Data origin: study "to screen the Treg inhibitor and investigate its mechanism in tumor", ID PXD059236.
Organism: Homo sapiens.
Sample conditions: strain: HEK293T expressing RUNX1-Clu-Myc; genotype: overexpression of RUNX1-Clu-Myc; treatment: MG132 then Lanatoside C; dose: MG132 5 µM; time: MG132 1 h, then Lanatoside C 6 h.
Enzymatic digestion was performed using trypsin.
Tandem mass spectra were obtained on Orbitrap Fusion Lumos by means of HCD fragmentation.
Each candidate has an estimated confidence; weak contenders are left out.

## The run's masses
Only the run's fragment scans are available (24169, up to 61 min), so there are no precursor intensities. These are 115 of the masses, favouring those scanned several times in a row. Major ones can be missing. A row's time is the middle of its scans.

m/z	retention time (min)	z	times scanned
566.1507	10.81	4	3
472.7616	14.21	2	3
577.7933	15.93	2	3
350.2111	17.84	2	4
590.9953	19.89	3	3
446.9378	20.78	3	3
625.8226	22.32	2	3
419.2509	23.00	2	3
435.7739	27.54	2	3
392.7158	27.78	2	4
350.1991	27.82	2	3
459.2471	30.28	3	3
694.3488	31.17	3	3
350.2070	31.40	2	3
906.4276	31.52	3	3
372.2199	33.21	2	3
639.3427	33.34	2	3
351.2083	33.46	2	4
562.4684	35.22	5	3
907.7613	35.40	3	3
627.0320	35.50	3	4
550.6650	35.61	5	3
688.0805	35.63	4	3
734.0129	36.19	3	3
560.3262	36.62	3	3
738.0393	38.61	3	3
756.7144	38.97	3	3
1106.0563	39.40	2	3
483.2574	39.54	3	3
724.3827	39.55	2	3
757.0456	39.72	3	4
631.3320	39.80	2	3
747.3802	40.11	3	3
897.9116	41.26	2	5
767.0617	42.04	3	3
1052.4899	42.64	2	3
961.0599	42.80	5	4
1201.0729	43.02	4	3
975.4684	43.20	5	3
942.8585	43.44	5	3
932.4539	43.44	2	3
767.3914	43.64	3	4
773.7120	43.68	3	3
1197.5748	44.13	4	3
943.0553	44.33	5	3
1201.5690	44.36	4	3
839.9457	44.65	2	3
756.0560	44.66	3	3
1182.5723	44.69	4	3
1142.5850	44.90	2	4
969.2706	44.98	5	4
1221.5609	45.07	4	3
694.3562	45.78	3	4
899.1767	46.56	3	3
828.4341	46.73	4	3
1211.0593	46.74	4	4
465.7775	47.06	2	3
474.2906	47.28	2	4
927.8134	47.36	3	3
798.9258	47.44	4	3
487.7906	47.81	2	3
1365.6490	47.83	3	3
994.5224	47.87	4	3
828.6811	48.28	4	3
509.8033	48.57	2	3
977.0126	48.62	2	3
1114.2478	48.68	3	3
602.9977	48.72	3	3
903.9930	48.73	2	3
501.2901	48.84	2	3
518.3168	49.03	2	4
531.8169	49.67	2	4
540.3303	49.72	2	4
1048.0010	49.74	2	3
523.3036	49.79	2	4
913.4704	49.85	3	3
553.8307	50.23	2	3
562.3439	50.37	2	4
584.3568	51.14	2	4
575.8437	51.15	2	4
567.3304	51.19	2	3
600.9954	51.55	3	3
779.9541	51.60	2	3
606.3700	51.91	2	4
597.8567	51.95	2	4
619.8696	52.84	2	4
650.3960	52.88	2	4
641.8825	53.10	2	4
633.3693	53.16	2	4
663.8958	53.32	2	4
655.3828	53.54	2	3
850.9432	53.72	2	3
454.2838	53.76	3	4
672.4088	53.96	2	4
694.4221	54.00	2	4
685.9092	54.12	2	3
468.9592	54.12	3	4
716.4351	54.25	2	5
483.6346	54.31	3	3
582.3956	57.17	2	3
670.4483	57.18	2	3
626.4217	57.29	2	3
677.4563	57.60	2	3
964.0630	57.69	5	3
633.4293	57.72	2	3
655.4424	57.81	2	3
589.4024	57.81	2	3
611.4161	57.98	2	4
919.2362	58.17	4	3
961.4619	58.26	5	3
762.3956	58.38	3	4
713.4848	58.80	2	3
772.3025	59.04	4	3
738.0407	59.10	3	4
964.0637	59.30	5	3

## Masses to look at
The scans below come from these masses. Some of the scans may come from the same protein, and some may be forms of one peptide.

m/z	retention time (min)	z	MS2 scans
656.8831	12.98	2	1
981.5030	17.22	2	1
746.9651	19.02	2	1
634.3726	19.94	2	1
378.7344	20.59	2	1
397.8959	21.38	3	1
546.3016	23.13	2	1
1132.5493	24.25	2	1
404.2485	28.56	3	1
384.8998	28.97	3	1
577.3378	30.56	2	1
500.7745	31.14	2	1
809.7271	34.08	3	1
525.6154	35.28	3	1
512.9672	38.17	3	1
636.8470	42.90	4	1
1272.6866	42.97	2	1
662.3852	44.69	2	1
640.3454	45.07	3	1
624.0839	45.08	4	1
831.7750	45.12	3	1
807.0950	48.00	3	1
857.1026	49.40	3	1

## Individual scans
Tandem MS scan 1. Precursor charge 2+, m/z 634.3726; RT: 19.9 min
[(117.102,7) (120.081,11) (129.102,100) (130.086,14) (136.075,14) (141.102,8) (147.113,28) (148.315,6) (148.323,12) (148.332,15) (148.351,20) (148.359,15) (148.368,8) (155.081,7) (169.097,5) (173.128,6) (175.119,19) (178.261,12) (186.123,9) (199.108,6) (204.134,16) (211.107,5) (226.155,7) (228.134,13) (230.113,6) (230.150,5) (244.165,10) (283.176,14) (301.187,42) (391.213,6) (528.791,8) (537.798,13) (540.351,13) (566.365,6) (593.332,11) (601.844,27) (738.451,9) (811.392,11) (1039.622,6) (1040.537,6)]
Top candidate: GATPGKALVATPGK
Match probability: 0.90
Protein: Nucleolin (NCL, P19338)
Fragment matches:
y1-H2O: 129.102
y1-NH3: 130.086
y1: 147.113
y2-H2O: 186.123
y2: 204.134
b3: 230.113
y3-H2O: 283.176
y3: 301.187
int PGKALV: 566.365
y8-H2O: 738.451

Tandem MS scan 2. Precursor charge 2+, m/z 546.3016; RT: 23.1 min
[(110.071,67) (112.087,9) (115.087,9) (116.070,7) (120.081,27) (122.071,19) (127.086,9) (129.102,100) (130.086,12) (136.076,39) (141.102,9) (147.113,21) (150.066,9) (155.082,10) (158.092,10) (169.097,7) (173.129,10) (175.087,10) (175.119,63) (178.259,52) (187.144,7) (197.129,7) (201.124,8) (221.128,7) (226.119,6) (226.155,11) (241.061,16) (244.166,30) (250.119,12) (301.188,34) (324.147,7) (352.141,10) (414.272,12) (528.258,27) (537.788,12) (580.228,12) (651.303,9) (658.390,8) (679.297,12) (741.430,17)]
Top candidate: NYRQLLER
Match probability: 0.90
Protein: Surfeit locus protein 6 (SURF6, O75683)
Fragment matches:
imm R-NH3: 112.087
imm Y: 136.076
y1-NH3: 158.092
y1: 175.119
a2: 250.119
p-NH3++: 537.788
y5: 658.390

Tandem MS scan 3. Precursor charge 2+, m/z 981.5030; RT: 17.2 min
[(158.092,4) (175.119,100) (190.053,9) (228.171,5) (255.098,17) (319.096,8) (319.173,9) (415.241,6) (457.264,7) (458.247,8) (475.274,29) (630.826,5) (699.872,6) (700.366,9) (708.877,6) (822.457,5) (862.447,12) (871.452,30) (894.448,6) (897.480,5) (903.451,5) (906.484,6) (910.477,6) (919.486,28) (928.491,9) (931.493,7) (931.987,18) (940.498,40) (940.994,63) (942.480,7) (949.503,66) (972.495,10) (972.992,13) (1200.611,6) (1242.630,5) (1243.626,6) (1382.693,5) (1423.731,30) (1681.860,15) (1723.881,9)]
Top candidate: (ac)-M(ox)EVKPPPGRPQPDSGRR
Match probability: 0.90
Protein: Heterogeneous nuclear ribonucleoprotein A3 (HNRNPA3, P51991)
Fragment matches:
y1-NH3: 158.092
y1: 175.119
b1: 190.053
b2-CH4SO: 255.098
b2: 319.096
y4-H2O: 457.264
y4-NH3: 458.247
y4: 475.274
y13-H2O++: 699.872
y13-NH3++: 700.366
y13++: 708.877
y15++: 822.457
p-CH4SO++: 949.503
p-H2O++: 972.495
p-NH3++: 972.992
b13-CH4SO: 1423.731
b16-CH4SO: 1723.881

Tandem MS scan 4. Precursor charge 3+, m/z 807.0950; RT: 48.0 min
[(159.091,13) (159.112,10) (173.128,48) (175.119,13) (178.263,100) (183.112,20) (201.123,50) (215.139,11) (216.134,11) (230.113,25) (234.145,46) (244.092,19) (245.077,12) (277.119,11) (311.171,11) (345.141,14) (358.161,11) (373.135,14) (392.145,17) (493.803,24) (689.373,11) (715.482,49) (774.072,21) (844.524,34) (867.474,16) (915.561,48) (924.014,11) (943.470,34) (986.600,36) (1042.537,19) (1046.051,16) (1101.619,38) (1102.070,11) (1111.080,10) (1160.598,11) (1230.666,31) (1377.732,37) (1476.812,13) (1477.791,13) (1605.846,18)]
Top candidate: VTQDELKEVFEDAAEIRLVSK
Match probability: 0.99
Protein: Nucleolin (NCL, P19338)
Fragment matches:
a2: 173.128
b2-H2O: 183.112
b2: 201.123
y4-NH3++: 215.139
y2-H2O: 216.134
int TQ: 230.113
y2: 234.145
int QD: 244.092
int DE: 245.077
int FE: 277.119
b3-H2O: 311.171
int TQD: 345.141
int DEL: 358.161
int QDE: 373.135
int FED: 392.145
y9++: 493.803
y12++: 689.373
y6: 715.482
y20+++: 774.072
y7: 844.524
y15++: 867.474
y8: 915.561
y16++: 924.014
b8: 943.470
y9: 986.600
b9: 1042.537
y18++: 1046.051
y10: 1101.619
y20++: 1160.598
y11: 1230.666
y12: 1377.732
y13: 1476.812
y14: 1605.846

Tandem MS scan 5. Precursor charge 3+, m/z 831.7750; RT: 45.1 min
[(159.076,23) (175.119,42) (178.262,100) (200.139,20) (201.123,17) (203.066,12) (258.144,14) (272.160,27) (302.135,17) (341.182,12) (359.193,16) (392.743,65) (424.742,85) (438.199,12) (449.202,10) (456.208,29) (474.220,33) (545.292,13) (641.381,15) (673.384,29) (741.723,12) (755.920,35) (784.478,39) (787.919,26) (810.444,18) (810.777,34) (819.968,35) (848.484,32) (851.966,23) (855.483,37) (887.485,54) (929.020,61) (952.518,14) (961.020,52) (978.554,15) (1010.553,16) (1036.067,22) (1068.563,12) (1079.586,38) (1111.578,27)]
Top candidate: TGISDVFAKNDLAVVDVRIGM(ox)TR
Match probability: 0.99
Protein: Nucleolin (NCL, P19338)
Fragment matches:
b2: 159.076
y1: 175.119
int AK: 200.139
int IS: 201.123
int SD: 203.066
int GIS: 258.144
b3: 272.160
int SDV: 302.135
b4-H2O: 341.182
b4: 359.193
y7-CH4SO++: 392.743
y7++: 424.742
int SDVF: 449.202
b5-H2O: 456.208
b5: 474.220
y12-CH4SO++: 641.381
y12++: 673.384
y14-CH4SO++: 755.920
y7-CH4SO: 784.478
y14++: 787.919
p-CH4SO+++: 810.444
p-CH4SO+++ 13C: 810.777
y15-CH4SO++: 819.968
y7: 848.484
y15++: 851.966
y16-CH4SO++: 855.483
y16++: 887.485
y17-CH4SO++: 929.020
y17++: 961.020
y18-CH4SO++: 978.554
y18++: 1010.553
b20++: 1036.067
y20-CH4SO++: 1079.586
y20++: 1111.578

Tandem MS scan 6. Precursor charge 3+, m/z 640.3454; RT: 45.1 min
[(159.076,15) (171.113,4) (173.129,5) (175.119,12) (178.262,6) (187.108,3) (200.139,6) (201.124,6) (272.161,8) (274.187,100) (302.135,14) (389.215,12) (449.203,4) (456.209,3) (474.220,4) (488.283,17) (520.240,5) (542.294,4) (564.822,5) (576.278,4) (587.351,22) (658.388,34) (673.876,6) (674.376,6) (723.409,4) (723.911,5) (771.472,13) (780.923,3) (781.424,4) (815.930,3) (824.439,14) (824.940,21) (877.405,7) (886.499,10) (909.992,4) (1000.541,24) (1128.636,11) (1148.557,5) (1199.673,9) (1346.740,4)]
Relative to scan 5, the neutral mass is about 574.29 Da lighter. Shared peaks include scan 5's b2, b3, b5 and y1. Moved by the same mass, divided by the ion's charge: scan 5's y7 to 274.187 (y2 here), y15++ to 564.822 (y10++ here), y17++ to 673.876 (y12++ here), y18++ to 723.409 (y13++ here), y20++ to 824.439 (y15++ here).
Top candidate: TGISDVFAKNDLAVVDVR
Match probability: 0.99
Protein: Nucleolin (NCL, P19338)
Fragment matches:
b2: 159.076
int GI: 171.113
int IS-CO: 173.129
y1: 175.119
int AK: 200.139
int IS: 201.124
b3: 272.161
y2: 274.187
int SDV: 302.135
y3: 389.215
int SDVF: 449.203
b5-H2O: 456.209
b5: 474.220
y4: 488.283
y10++: 564.822
y5: 587.351
y6: 658.388
y12++: 673.876
y12++ 13C: 674.376
y13++: 723.409
y13++ 13C: 723.911
y7: 771.472
y14++: 780.923
y14++ 13C: 781.424
y15-NH3++: 815.930
y15++: 824.439
y15++ 13C: 824.940
y8: 886.499
y9: 1000.541
y10: 1128.636
b11: 1148.557
y11: 1199.673
y12: 1346.740

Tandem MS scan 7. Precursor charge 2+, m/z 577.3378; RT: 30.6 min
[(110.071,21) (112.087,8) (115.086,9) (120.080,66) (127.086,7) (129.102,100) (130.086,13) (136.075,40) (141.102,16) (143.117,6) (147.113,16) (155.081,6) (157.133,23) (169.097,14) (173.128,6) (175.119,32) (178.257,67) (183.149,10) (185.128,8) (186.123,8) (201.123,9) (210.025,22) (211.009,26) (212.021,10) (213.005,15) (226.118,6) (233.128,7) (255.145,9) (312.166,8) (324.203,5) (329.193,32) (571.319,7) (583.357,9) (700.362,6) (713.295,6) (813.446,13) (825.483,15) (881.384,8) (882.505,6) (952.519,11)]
Top candidate: AIRLELQ(deam)GPR
Match probability: 0.98
Protein: Nucleolin (NCL, P19338)
Fragment matches:
imm R-NH3: 112.087
a2: 157.133
y1: 175.119
b2: 185.128
y2-NH3: 255.145
y3-NH3: 312.166
b3-NH3: 324.203
y3: 329.193
y5: 571.319
b5: 583.357
y6: 700.362
y7: 813.446
b7: 825.483
b8: 882.505
y8-NH3: 952.519

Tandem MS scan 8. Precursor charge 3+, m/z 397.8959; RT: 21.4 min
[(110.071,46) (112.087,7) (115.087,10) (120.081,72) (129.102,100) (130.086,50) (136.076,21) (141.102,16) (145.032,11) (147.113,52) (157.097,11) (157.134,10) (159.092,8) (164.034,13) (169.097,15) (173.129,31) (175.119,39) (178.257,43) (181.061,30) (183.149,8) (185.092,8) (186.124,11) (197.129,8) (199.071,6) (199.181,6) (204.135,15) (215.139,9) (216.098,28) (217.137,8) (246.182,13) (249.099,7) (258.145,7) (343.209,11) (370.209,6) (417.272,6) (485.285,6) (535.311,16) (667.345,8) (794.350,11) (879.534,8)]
Top candidate: SQPSK(cam)TLFVK
Match probability: 0.70
Protein: Nucleolin (NCL, P19338), if the peptide is right
Fragment matches:
imm F: 120.081
y1-H2O: 129.102
y1-NH3: 130.086
y1: 147.113
y3++: 197.129
b2-NH3: 199.071
b2: 216.098
y2: 246.182
int PSK(cam): 370.209
y7: 879.534

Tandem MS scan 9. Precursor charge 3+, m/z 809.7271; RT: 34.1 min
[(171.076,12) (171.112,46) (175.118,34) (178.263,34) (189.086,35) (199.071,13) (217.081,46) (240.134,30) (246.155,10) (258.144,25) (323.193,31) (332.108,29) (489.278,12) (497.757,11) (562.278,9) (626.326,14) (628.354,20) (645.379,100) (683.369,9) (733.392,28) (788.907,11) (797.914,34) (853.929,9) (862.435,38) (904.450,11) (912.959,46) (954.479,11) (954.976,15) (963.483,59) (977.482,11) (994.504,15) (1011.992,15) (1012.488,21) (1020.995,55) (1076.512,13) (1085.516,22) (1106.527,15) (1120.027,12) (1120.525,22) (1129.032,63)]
Top candidate: GLSEDTTEETLKESFDGSVRAR
Match probability: 0.99
Protein: Nucleolin (NCL, P19338)
Fragment matches:
b2: 171.112
y1: 175.118
int SE-CO: 189.086
int SE-H2O: 199.071
int SE: 217.081
b3-H2O: 240.134
y2: 246.155
b3: 258.144
y6++: 323.193
int SED: 332.108
y9++: 497.757
y10++: 562.278
y11++: 626.326
y6-NH3: 628.354
y6: 645.379
y13++: 733.392
y14-H2O++: 788.907
y14++: 797.914
y15-NH3++: 853.929
y15++: 862.435
y16-NH3++: 904.450
y16++: 912.959
y17-H2O++: 954.479
y17-NH3++: 954.976
y17++: 963.483
y9-NH3: 977.482
y9: 994.504
y18-H2O++: 1011.992
y18-NH3++: 1012.488
y18++: 1020.995
y19-H2O++: 1076.512
y19++: 1085.516
y10-NH3: 1106.527
y20-H2O++: 1120.027
y20-NH3++: 1120.525
y20++: 1129.032

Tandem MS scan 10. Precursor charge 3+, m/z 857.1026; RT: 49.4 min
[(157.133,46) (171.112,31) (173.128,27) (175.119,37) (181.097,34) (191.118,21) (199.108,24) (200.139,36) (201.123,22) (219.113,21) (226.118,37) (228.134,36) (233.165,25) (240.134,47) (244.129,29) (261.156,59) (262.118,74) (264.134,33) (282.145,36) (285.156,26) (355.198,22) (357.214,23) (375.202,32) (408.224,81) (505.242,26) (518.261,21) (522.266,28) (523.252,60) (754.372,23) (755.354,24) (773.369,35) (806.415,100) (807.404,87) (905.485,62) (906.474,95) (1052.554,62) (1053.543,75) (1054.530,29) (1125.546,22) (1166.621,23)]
Top candidate: Q(deam)KVEGTEPTTAFNLFVGNLNFNK
Match probability: 0.60
Alternatives: QKVEGTEPTTAFNLFVGNLN(deam)FNK (0.15); QKVEGTEPTTAFNLFVGN(deam)LNFNK (0.10)
Protein: Nucleolin (NCL, P19338)
Fragment matches under the best match:
b2-H2O: 240.134
y2-NH3: 244.129
y2: 261.156
int GNL: 285.156
b3: 357.214
y6++: 375.202
y3: 408.224
y4-NH3: 505.242
int PTTAF: 518.261
y4: 522.266
b7-H2O: 755.354
b7: 773.369
y7: 806.415
y8: 905.485
y9: 1052.554
b11-H2O: 1125.546

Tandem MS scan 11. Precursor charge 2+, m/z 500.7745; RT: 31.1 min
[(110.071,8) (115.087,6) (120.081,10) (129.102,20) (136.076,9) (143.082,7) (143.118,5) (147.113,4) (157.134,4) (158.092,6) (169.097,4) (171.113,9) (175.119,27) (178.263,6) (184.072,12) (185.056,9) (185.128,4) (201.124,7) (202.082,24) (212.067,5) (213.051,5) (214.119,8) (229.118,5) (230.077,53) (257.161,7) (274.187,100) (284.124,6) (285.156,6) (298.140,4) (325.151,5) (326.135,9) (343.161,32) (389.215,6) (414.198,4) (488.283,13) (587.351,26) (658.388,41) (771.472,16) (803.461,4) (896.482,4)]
Relative to scan 6, the neutral mass is about 918.48 Da lighter. The peaks in common include that scan's y1, y2, y3, y4, y5, y6 and y7. Shifted by that mass: that scan's b11 to 230.077 (b2 here).
Top candidate: NDLAVVDVR
Match probability: 0.99
Protein: Nucleolin (NCL, P19338)
Fragment matches:
int AV-CO: 143.118
int LA-CO: 157.134
y1-NH3: 158.092
int AV: 171.113
y1: 175.119
int LA: 185.128
int DL-CO: 201.124
a2: 202.082
b2-H2O: 212.067
b2-NH3: 213.051
int DL: 229.118
b2: 230.077
y2-NH3: 257.161
y2: 274.187
b3-H2O: 325.151
b3-NH3: 326.135
b3: 343.161
y3: 389.215
b4: 414.198
y4: 488.283
y5: 587.351
y6: 658.388
y7: 771.472

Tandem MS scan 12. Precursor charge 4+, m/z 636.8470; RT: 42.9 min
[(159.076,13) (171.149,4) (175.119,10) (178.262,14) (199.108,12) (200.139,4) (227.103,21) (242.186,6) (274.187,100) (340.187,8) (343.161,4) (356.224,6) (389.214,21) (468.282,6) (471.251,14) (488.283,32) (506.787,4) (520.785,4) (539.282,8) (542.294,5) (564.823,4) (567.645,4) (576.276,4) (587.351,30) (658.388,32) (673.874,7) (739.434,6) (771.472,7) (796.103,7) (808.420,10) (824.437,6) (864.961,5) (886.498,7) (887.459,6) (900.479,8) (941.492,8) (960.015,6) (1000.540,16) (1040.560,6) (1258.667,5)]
Compared with scan 6, the neutral mass is about 625.34 Da heavier. Recurring here: that scan's y5, y6, y7, y8, y9, y10++, y12++ and y15++.
Top candidate: SAPELKTGISDVFAKNDLAVVDVR
Match probability: 0.99
Protein: Nucleolin (NCL, P19338)
Fragment matches:
b2: 159.076
y1: 175.119
int PE-CO: 199.108
int AK: 200.139
int PE: 227.103
int LK: 242.186
y2: 274.187
int PEL: 340.187
int NDL: 343.161
y3: 389.214
int PELK: 468.282
y4-NH3: 471.251
y4: 488.283
y10++: 564.823
y5: 587.351
y6: 658.388
y12++: 673.874
y7: 771.472
y22+++: 796.103
y15++: 824.437
y8: 886.498
b17++: 887.459
y17-H2O++: 900.479
y18++: 960.015
y9: 1000.540

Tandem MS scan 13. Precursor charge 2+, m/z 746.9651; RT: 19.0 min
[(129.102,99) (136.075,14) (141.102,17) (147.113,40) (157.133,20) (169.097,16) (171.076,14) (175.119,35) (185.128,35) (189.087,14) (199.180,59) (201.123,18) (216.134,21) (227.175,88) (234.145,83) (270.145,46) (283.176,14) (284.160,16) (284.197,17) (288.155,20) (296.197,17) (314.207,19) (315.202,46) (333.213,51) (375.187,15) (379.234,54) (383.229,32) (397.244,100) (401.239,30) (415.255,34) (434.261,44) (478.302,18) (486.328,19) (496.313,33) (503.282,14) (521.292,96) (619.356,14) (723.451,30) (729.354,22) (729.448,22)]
Top candidate: ALVATPGKKGAAIPAK
Match probability: 0.90
Protein: Nucleolin (NCL, P19338)
Fragment matches:
y1-H2O: 129.102
y1: 147.113
a2: 157.133
b2: 185.128
y2-NH3: 201.123
b3: 284.197
y3: 315.202

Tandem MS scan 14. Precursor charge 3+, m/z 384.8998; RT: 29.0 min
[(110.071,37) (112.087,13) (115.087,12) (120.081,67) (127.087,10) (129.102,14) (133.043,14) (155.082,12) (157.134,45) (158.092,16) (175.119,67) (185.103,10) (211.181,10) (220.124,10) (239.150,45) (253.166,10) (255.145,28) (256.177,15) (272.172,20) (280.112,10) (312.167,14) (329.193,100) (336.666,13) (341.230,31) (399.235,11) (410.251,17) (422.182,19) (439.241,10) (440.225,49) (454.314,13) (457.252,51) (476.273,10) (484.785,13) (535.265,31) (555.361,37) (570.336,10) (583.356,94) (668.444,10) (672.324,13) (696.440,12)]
Relative to scan 7, the neutral mass is about 0.98 Da lighter. Shared peaks include that scan's b5, y1 and y3. Moved by the same mass: that scan's y5 to 570.336.
Top candidate: AIRLELQGPR
Match probability: 0.99
Protein: Nucleolin (NCL, P19338)
Fragment matches:
imm R-NH3: 112.087
int GP-CO: 127.087
int GP: 155.082
a2: 157.134
y1-NH3: 158.092
y1: 175.119
y2-NH3: 255.145
y2: 272.172
y3-NH3: 312.167
y3: 329.193
b3: 341.230
int RLE: 399.235
y4-H2O: 439.241
y4-NH3: 440.225
b4: 454.314
y4: 457.252
y8-NH3++: 476.273
y8++: 484.785
a5: 555.361
y5: 570.336
b5: 583.356
a6: 668.444
b6: 696.440

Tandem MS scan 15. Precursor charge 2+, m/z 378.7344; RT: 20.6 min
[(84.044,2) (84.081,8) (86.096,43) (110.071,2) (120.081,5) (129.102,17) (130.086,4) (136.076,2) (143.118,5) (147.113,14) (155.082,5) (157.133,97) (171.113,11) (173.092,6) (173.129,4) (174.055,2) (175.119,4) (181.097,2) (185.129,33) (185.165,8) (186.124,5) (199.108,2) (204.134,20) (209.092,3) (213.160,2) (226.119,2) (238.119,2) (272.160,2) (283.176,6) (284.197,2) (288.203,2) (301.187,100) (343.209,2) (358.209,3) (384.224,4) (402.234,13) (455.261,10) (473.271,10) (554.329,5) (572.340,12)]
Relative to scan 1, the neutral mass is about 511.28 Da lighter. Shared peaks include that scan's y1, y2 and y3.
Top candidate: ALVATPGK
Match probability: 0.99
Protein: Nucleolin (NCL, P19338)
Fragment matches:
imm K-NH3: 84.081
imm L/I: 86.096
y1-H2O: 129.102
y1-NH3: 130.086
int VA-CO: 143.118
y1: 147.113
int PG: 155.082
a2: 157.133
int VA: 171.113
int AT: 173.092
int TP-H2O: 181.097
b2: 185.129
int LV-CO: 185.165
y2-H2O: 186.124
int TP: 199.108
y2: 204.134
int LV: 213.160
int VAT: 272.160
y3-H2O: 283.176
b3: 284.197
y3: 301.187
y4-H2O: 384.224
y4: 402.234
y5-H2O: 455.261
y5: 473.271
y6-H2O: 554.329
y6: 572.340

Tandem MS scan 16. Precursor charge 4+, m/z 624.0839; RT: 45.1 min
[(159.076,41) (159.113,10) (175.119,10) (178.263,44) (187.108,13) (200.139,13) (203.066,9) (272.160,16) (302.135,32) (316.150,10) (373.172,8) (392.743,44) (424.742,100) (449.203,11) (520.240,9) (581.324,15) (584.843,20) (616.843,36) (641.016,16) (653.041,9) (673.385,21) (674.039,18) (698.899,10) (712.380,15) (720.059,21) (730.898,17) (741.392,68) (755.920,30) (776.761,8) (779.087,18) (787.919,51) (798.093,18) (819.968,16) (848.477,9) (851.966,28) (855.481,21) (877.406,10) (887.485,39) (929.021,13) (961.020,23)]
The same neutral mass as scan 5, in a different charge state and at about the same time. Shared peaks include scan 5's y1, y7, y7++, y12++, y14++, y15++, y16++ and y17++.
Top candidate: TGISDVFAKNDLAVVDVRIGM(ox)TR
Match probability: 0.99
Protein: Nucleolin (NCL, P19338)
Fragment matches:
b2: 159.076
y1: 175.119
int AK: 200.139
int SD: 203.066
b3: 272.160
int SDV: 302.135
int ISD: 316.150
int GISD: 373.172
y7-CH4SO++: 392.743
y7++: 424.742
int SDVF: 449.203
y10++: 581.324
y11-CH4SO++: 584.843
y11++: 616.843
y17+++: 641.016
y12++: 673.385
y18+++: 674.039
y13-CH4SO++: 698.899
y19+++: 712.380
y13++: 730.898
y20+++: 741.392
y14-CH4SO++: 755.920
y21+++: 779.087
y14++: 787.919
y22+++: 798.093
y15-CH4SO++: 819.968
y7: 848.477
y15++: 851.966
y16-CH4SO++: 855.481
y16++: 887.485
y17-CH4SO++: 929.021
y17++: 961.020

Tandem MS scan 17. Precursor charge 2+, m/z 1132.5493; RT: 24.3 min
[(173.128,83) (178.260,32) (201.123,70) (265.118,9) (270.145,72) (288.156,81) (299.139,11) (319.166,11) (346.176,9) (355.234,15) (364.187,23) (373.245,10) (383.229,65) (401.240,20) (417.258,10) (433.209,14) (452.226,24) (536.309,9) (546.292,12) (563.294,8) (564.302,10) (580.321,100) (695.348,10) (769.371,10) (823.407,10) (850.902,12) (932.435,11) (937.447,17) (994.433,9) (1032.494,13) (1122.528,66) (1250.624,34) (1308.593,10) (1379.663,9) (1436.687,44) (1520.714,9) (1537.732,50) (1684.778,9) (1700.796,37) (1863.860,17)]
Top candidate: SISLYYTGEKGQNQDYRGGK
Match probability: 0.99
Protein: Nucleolin (NCL, P19338)
Fragment matches:
a2: 173.128
b2: 201.123
int YT: 265.118
b3-H2O: 270.145
b3: 288.156
int SLY-H2O: 346.176
int SLY: 364.187
a4: 373.245
b4-H2O: 383.229
b4: 401.240
y4: 417.258
a5: 536.309
b5-H2O: 546.292
y5-NH3: 563.294
b5: 564.302
y5: 580.321
y6: 695.348
y14++: 769.371
y7: 823.407
y15++: 850.902
y16++: 932.435
y8: 937.447
y18++: 1032.494
y10: 1122.528
y11: 1250.624
y12: 1379.663
y13: 1436.687
y14-NH3: 1520.714
y14: 1537.732
b15: 1684.778
y15: 1700.796
y16: 1863.860

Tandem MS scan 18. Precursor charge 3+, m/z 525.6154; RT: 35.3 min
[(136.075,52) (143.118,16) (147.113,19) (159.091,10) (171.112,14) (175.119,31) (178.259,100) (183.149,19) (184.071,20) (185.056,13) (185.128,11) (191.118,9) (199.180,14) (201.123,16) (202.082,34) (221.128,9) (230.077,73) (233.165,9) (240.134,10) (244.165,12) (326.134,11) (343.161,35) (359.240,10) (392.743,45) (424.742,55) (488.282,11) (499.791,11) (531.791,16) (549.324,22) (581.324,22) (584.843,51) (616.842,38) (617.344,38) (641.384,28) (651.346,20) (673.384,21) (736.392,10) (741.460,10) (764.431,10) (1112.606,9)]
Against scan 5, the neutral mass is about 918.48 Da lighter. The peaks in common include that scan's y1, y7++ and y12++.
Top candidate: NDLAVVDVRIGM(ox)TR
Match probability: 0.90
Protein: Nucleolin (NCL, P19338)
Fragment matches:
y1: 175.119
a2: 202.082
b2: 230.077
b3-NH3: 326.134
b3: 343.161
y7-CH4SO++: 392.743
y7++: 424.742
y9-CH4SO++: 499.791
y9++: 531.791
y10-CH4SO++: 549.324
y10++: 581.324
y11-CH4SO++: 584.843
y11++: 616.842
y11++ 13C: 617.344
y12-CH4SO++: 641.384
y12++: 673.384

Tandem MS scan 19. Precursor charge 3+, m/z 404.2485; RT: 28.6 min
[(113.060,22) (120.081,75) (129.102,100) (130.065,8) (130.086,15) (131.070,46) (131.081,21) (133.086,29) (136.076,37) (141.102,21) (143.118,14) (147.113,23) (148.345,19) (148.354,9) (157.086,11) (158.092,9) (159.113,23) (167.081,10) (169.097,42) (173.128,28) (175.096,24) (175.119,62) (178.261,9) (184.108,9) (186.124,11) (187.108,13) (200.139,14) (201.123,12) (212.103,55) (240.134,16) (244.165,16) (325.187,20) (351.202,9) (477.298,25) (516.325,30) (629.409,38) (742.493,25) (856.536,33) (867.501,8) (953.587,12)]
Top candidate: VSAPNLLNVKR
Match probability: 0.99
Protein: Ribosome quality control complex subunit NEMF (NEMF, O60524)
Fragment matches:
y1-NH3: 158.092
a2: 159.113
b2-H2O: 169.097
y1: 175.119
b2: 187.108
b3-H2O: 240.134
int PNL: 325.187
y8++: 477.298
y4: 516.325
y5: 629.409
y6: 742.493
y7: 856.536
y8: 953.587

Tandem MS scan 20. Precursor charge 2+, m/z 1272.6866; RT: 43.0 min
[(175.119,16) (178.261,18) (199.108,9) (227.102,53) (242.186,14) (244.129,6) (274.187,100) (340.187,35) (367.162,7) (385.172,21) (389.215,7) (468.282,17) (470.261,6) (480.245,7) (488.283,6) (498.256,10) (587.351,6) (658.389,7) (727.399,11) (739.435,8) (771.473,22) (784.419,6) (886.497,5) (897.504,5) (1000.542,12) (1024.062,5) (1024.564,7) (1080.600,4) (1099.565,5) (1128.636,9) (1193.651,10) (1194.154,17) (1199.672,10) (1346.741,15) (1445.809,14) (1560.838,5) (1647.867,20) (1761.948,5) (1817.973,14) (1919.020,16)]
Same neutral mass as scan 12, at another charge and at about the same time. Recurring here: scan 12's y2, y3, y4, y5, y6, y7, y8 and y9.
Top candidate: SAPELKTGISDVFAKNDLAVVDVR
Match probability: 0.99
Protein: Nucleolin (NCL, P19338)
Fragment matches:
y1: 175.119
int PE-CO: 199.108
int PE: 227.102
int LK: 242.186
y2: 274.187
int PEL: 340.187
b4-H2O: 367.162
b4: 385.172
y3: 389.215
int PELK: 468.282
a5: 470.261
b5-H2O: 480.245
y4: 488.283
b5: 498.256
y5: 587.351
y6: 658.389
b7: 727.399
y7: 771.473
b8: 784.419
y8: 886.497
b9: 897.504
y9: 1000.542
y19++: 1024.062
y19++ 13C: 1024.564
y20++: 1080.600
b11: 1099.565
y10: 1128.636
y22++: 1193.651
y22++ 13C: 1194.154
y11: 1199.672
y12: 1346.741
y13: 1445.809
y14: 1560.838
y15: 1647.867
y17: 1817.973
y18: 1919.020

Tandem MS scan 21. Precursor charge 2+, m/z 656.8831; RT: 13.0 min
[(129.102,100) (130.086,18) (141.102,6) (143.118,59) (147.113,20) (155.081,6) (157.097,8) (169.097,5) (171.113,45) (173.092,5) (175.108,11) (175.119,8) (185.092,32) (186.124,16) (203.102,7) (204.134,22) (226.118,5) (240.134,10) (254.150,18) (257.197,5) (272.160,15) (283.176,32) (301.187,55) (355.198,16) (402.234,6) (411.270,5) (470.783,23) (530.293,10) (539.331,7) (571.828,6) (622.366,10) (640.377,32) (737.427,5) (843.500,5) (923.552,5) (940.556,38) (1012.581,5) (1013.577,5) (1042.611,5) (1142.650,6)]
Top candidate: AVTTPGKKGATPGK
Match probability: 0.99
Protein: Nucleolin (NCL, P19338)
Fragment matches:
y1-H2O: 129.102
y1-NH3: 130.086
a2: 143.118
y1: 147.113
int PG: 155.081
b2: 171.113
int AT: 173.092
int TT-CO: 175.108
int TT-H2O: 185.092
y2-H2O: 186.124
int TT: 203.102
y2: 204.134
b3-H2O: 254.150
int KK: 257.197
b3: 272.160
y3-H2O: 283.176
y3: 301.187
b4-H2O: 355.198
y4: 402.234
int PGKK: 411.270
y10++: 470.783
y6: 530.293
int PGKKGA: 539.331
y12++: 571.828
y7-H2O: 640.377
y9: 843.500
y10: 940.556
b11: 1012.581
b11 13C: 1013.577
y12: 1142.650

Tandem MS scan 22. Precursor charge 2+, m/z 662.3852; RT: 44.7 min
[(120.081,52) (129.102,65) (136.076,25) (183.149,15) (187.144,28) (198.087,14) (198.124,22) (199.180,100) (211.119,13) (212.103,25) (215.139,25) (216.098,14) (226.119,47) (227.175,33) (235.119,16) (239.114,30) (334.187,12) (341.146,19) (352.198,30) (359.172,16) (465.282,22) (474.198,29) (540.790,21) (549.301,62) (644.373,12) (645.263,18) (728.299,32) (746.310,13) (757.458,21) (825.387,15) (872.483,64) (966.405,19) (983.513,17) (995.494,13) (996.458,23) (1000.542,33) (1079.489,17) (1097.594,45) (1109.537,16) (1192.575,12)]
Top candidate: ILPQDLERAGLV
Match probability: 0.90
Protein: Surfeit locus protein 6 (SURF6, O75683)
Fragment matches:
a2: 199.180
b2: 227.175
int PQD: 341.146
y10-NH3++: 540.790
y10++: 549.301
y6: 644.373
y7: 757.458
y8: 872.483
y9-NH3: 983.513
y9: 1000.542
y10: 1097.594

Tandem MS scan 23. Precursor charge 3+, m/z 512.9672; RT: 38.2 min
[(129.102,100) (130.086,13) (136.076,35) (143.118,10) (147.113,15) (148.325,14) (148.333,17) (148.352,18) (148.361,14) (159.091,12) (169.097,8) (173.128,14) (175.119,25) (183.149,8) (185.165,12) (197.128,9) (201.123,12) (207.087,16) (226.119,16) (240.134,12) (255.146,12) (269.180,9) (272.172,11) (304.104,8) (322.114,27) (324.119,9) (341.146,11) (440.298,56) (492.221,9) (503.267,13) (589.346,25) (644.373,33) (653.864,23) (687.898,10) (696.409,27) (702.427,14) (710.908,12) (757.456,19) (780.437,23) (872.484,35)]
Against scan 22, the neutral mass is about 213.12 Da heavier. Shared peaks include that scan's y6, y7 and y8. Moved by the same mass: that scan's b2 to 440.298 (b4 here).
Top candidate: GRILPQDLERAGLV
Match probability: 0.90
Protein: Surfeit locus protein 6 (SURF6, O75683)
Fragment matches:
b5++: 269.180
int PQD: 341.146
b4: 440.298
b9-NH3++: 503.267
y6: 644.373
b12++: 653.864
y7: 757.456
b7: 780.437
y8: 872.484

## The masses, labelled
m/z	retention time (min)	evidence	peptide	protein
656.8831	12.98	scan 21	AVTTPGKKGATPGK	NCL
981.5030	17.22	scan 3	(ac)-M(ox)EVKPPPGRPQPDSGRR	HNRNPA3
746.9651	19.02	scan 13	ALVATPGKKGAAIPAK	NCL
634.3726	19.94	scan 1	GATPGKALVATPGK	NCL
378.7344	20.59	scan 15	ALVATPGK	NCL
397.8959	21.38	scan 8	SQPSK(cam)TLFVK (uncertain)	NCL, if the peptide is right
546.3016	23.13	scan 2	NYRQLLER	SURF6
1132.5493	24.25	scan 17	SISLYYTGEKGQNQDYRGGK	NCL
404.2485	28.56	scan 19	VSAPNLLNVKR	NEMF
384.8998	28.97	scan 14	AIRLELQGPR	NCL
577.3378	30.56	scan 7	AIRLELQ(deam)GPR	NCL
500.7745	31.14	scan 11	NDLAVVDVR	NCL
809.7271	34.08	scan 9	GLSEDTTEETLKESFDGSVRAR	NCL
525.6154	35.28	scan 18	NDLAVVDVRIGM(ox)TR	NCL
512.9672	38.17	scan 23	GRILPQDLERAGLV	SURF6
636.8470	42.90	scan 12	SAPELKTGISDVFAKNDLAVVDVR	NCL
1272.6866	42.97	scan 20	SAPELKTGISDVFAKNDLAVVDVR	NCL
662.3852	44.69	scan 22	ILPQDLERAGLV	SURF6
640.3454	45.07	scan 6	TGISDVFAKNDLAVVDVR	NCL
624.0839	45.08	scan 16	TGISDVFAKNDLAVVDVRIGM(ox)TR	NCL
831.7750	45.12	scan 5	TGISDVFAKNDLAVVDVRIGM(ox)TR	NCL
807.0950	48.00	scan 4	VTQDELKEVFEDAAEIRLVSK	NCL
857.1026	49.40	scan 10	Q(deam)KVEGTEPTTAFNLFVGNLNFNK (site uncertain)	NCL

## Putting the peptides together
- Scans 1, 4, 5, 6, 7, 9, 10, 11, 12, 13, 14, 15, 16, 17, 18, 20 and 21: 14 peptides of Nucleolin (NCL, P19338). These scans cover residues 103-132, 296-347, 404-424, 458-477, 552-561 and 578-599 of its 710 residues. Scan 8 may belong here too.
- Scans 2, 22 and 23: 3 peptides of Surfeit locus protein 6 (SURF6, O75683). These scans cover residues 235-242 and 348-361 of its 361 residues.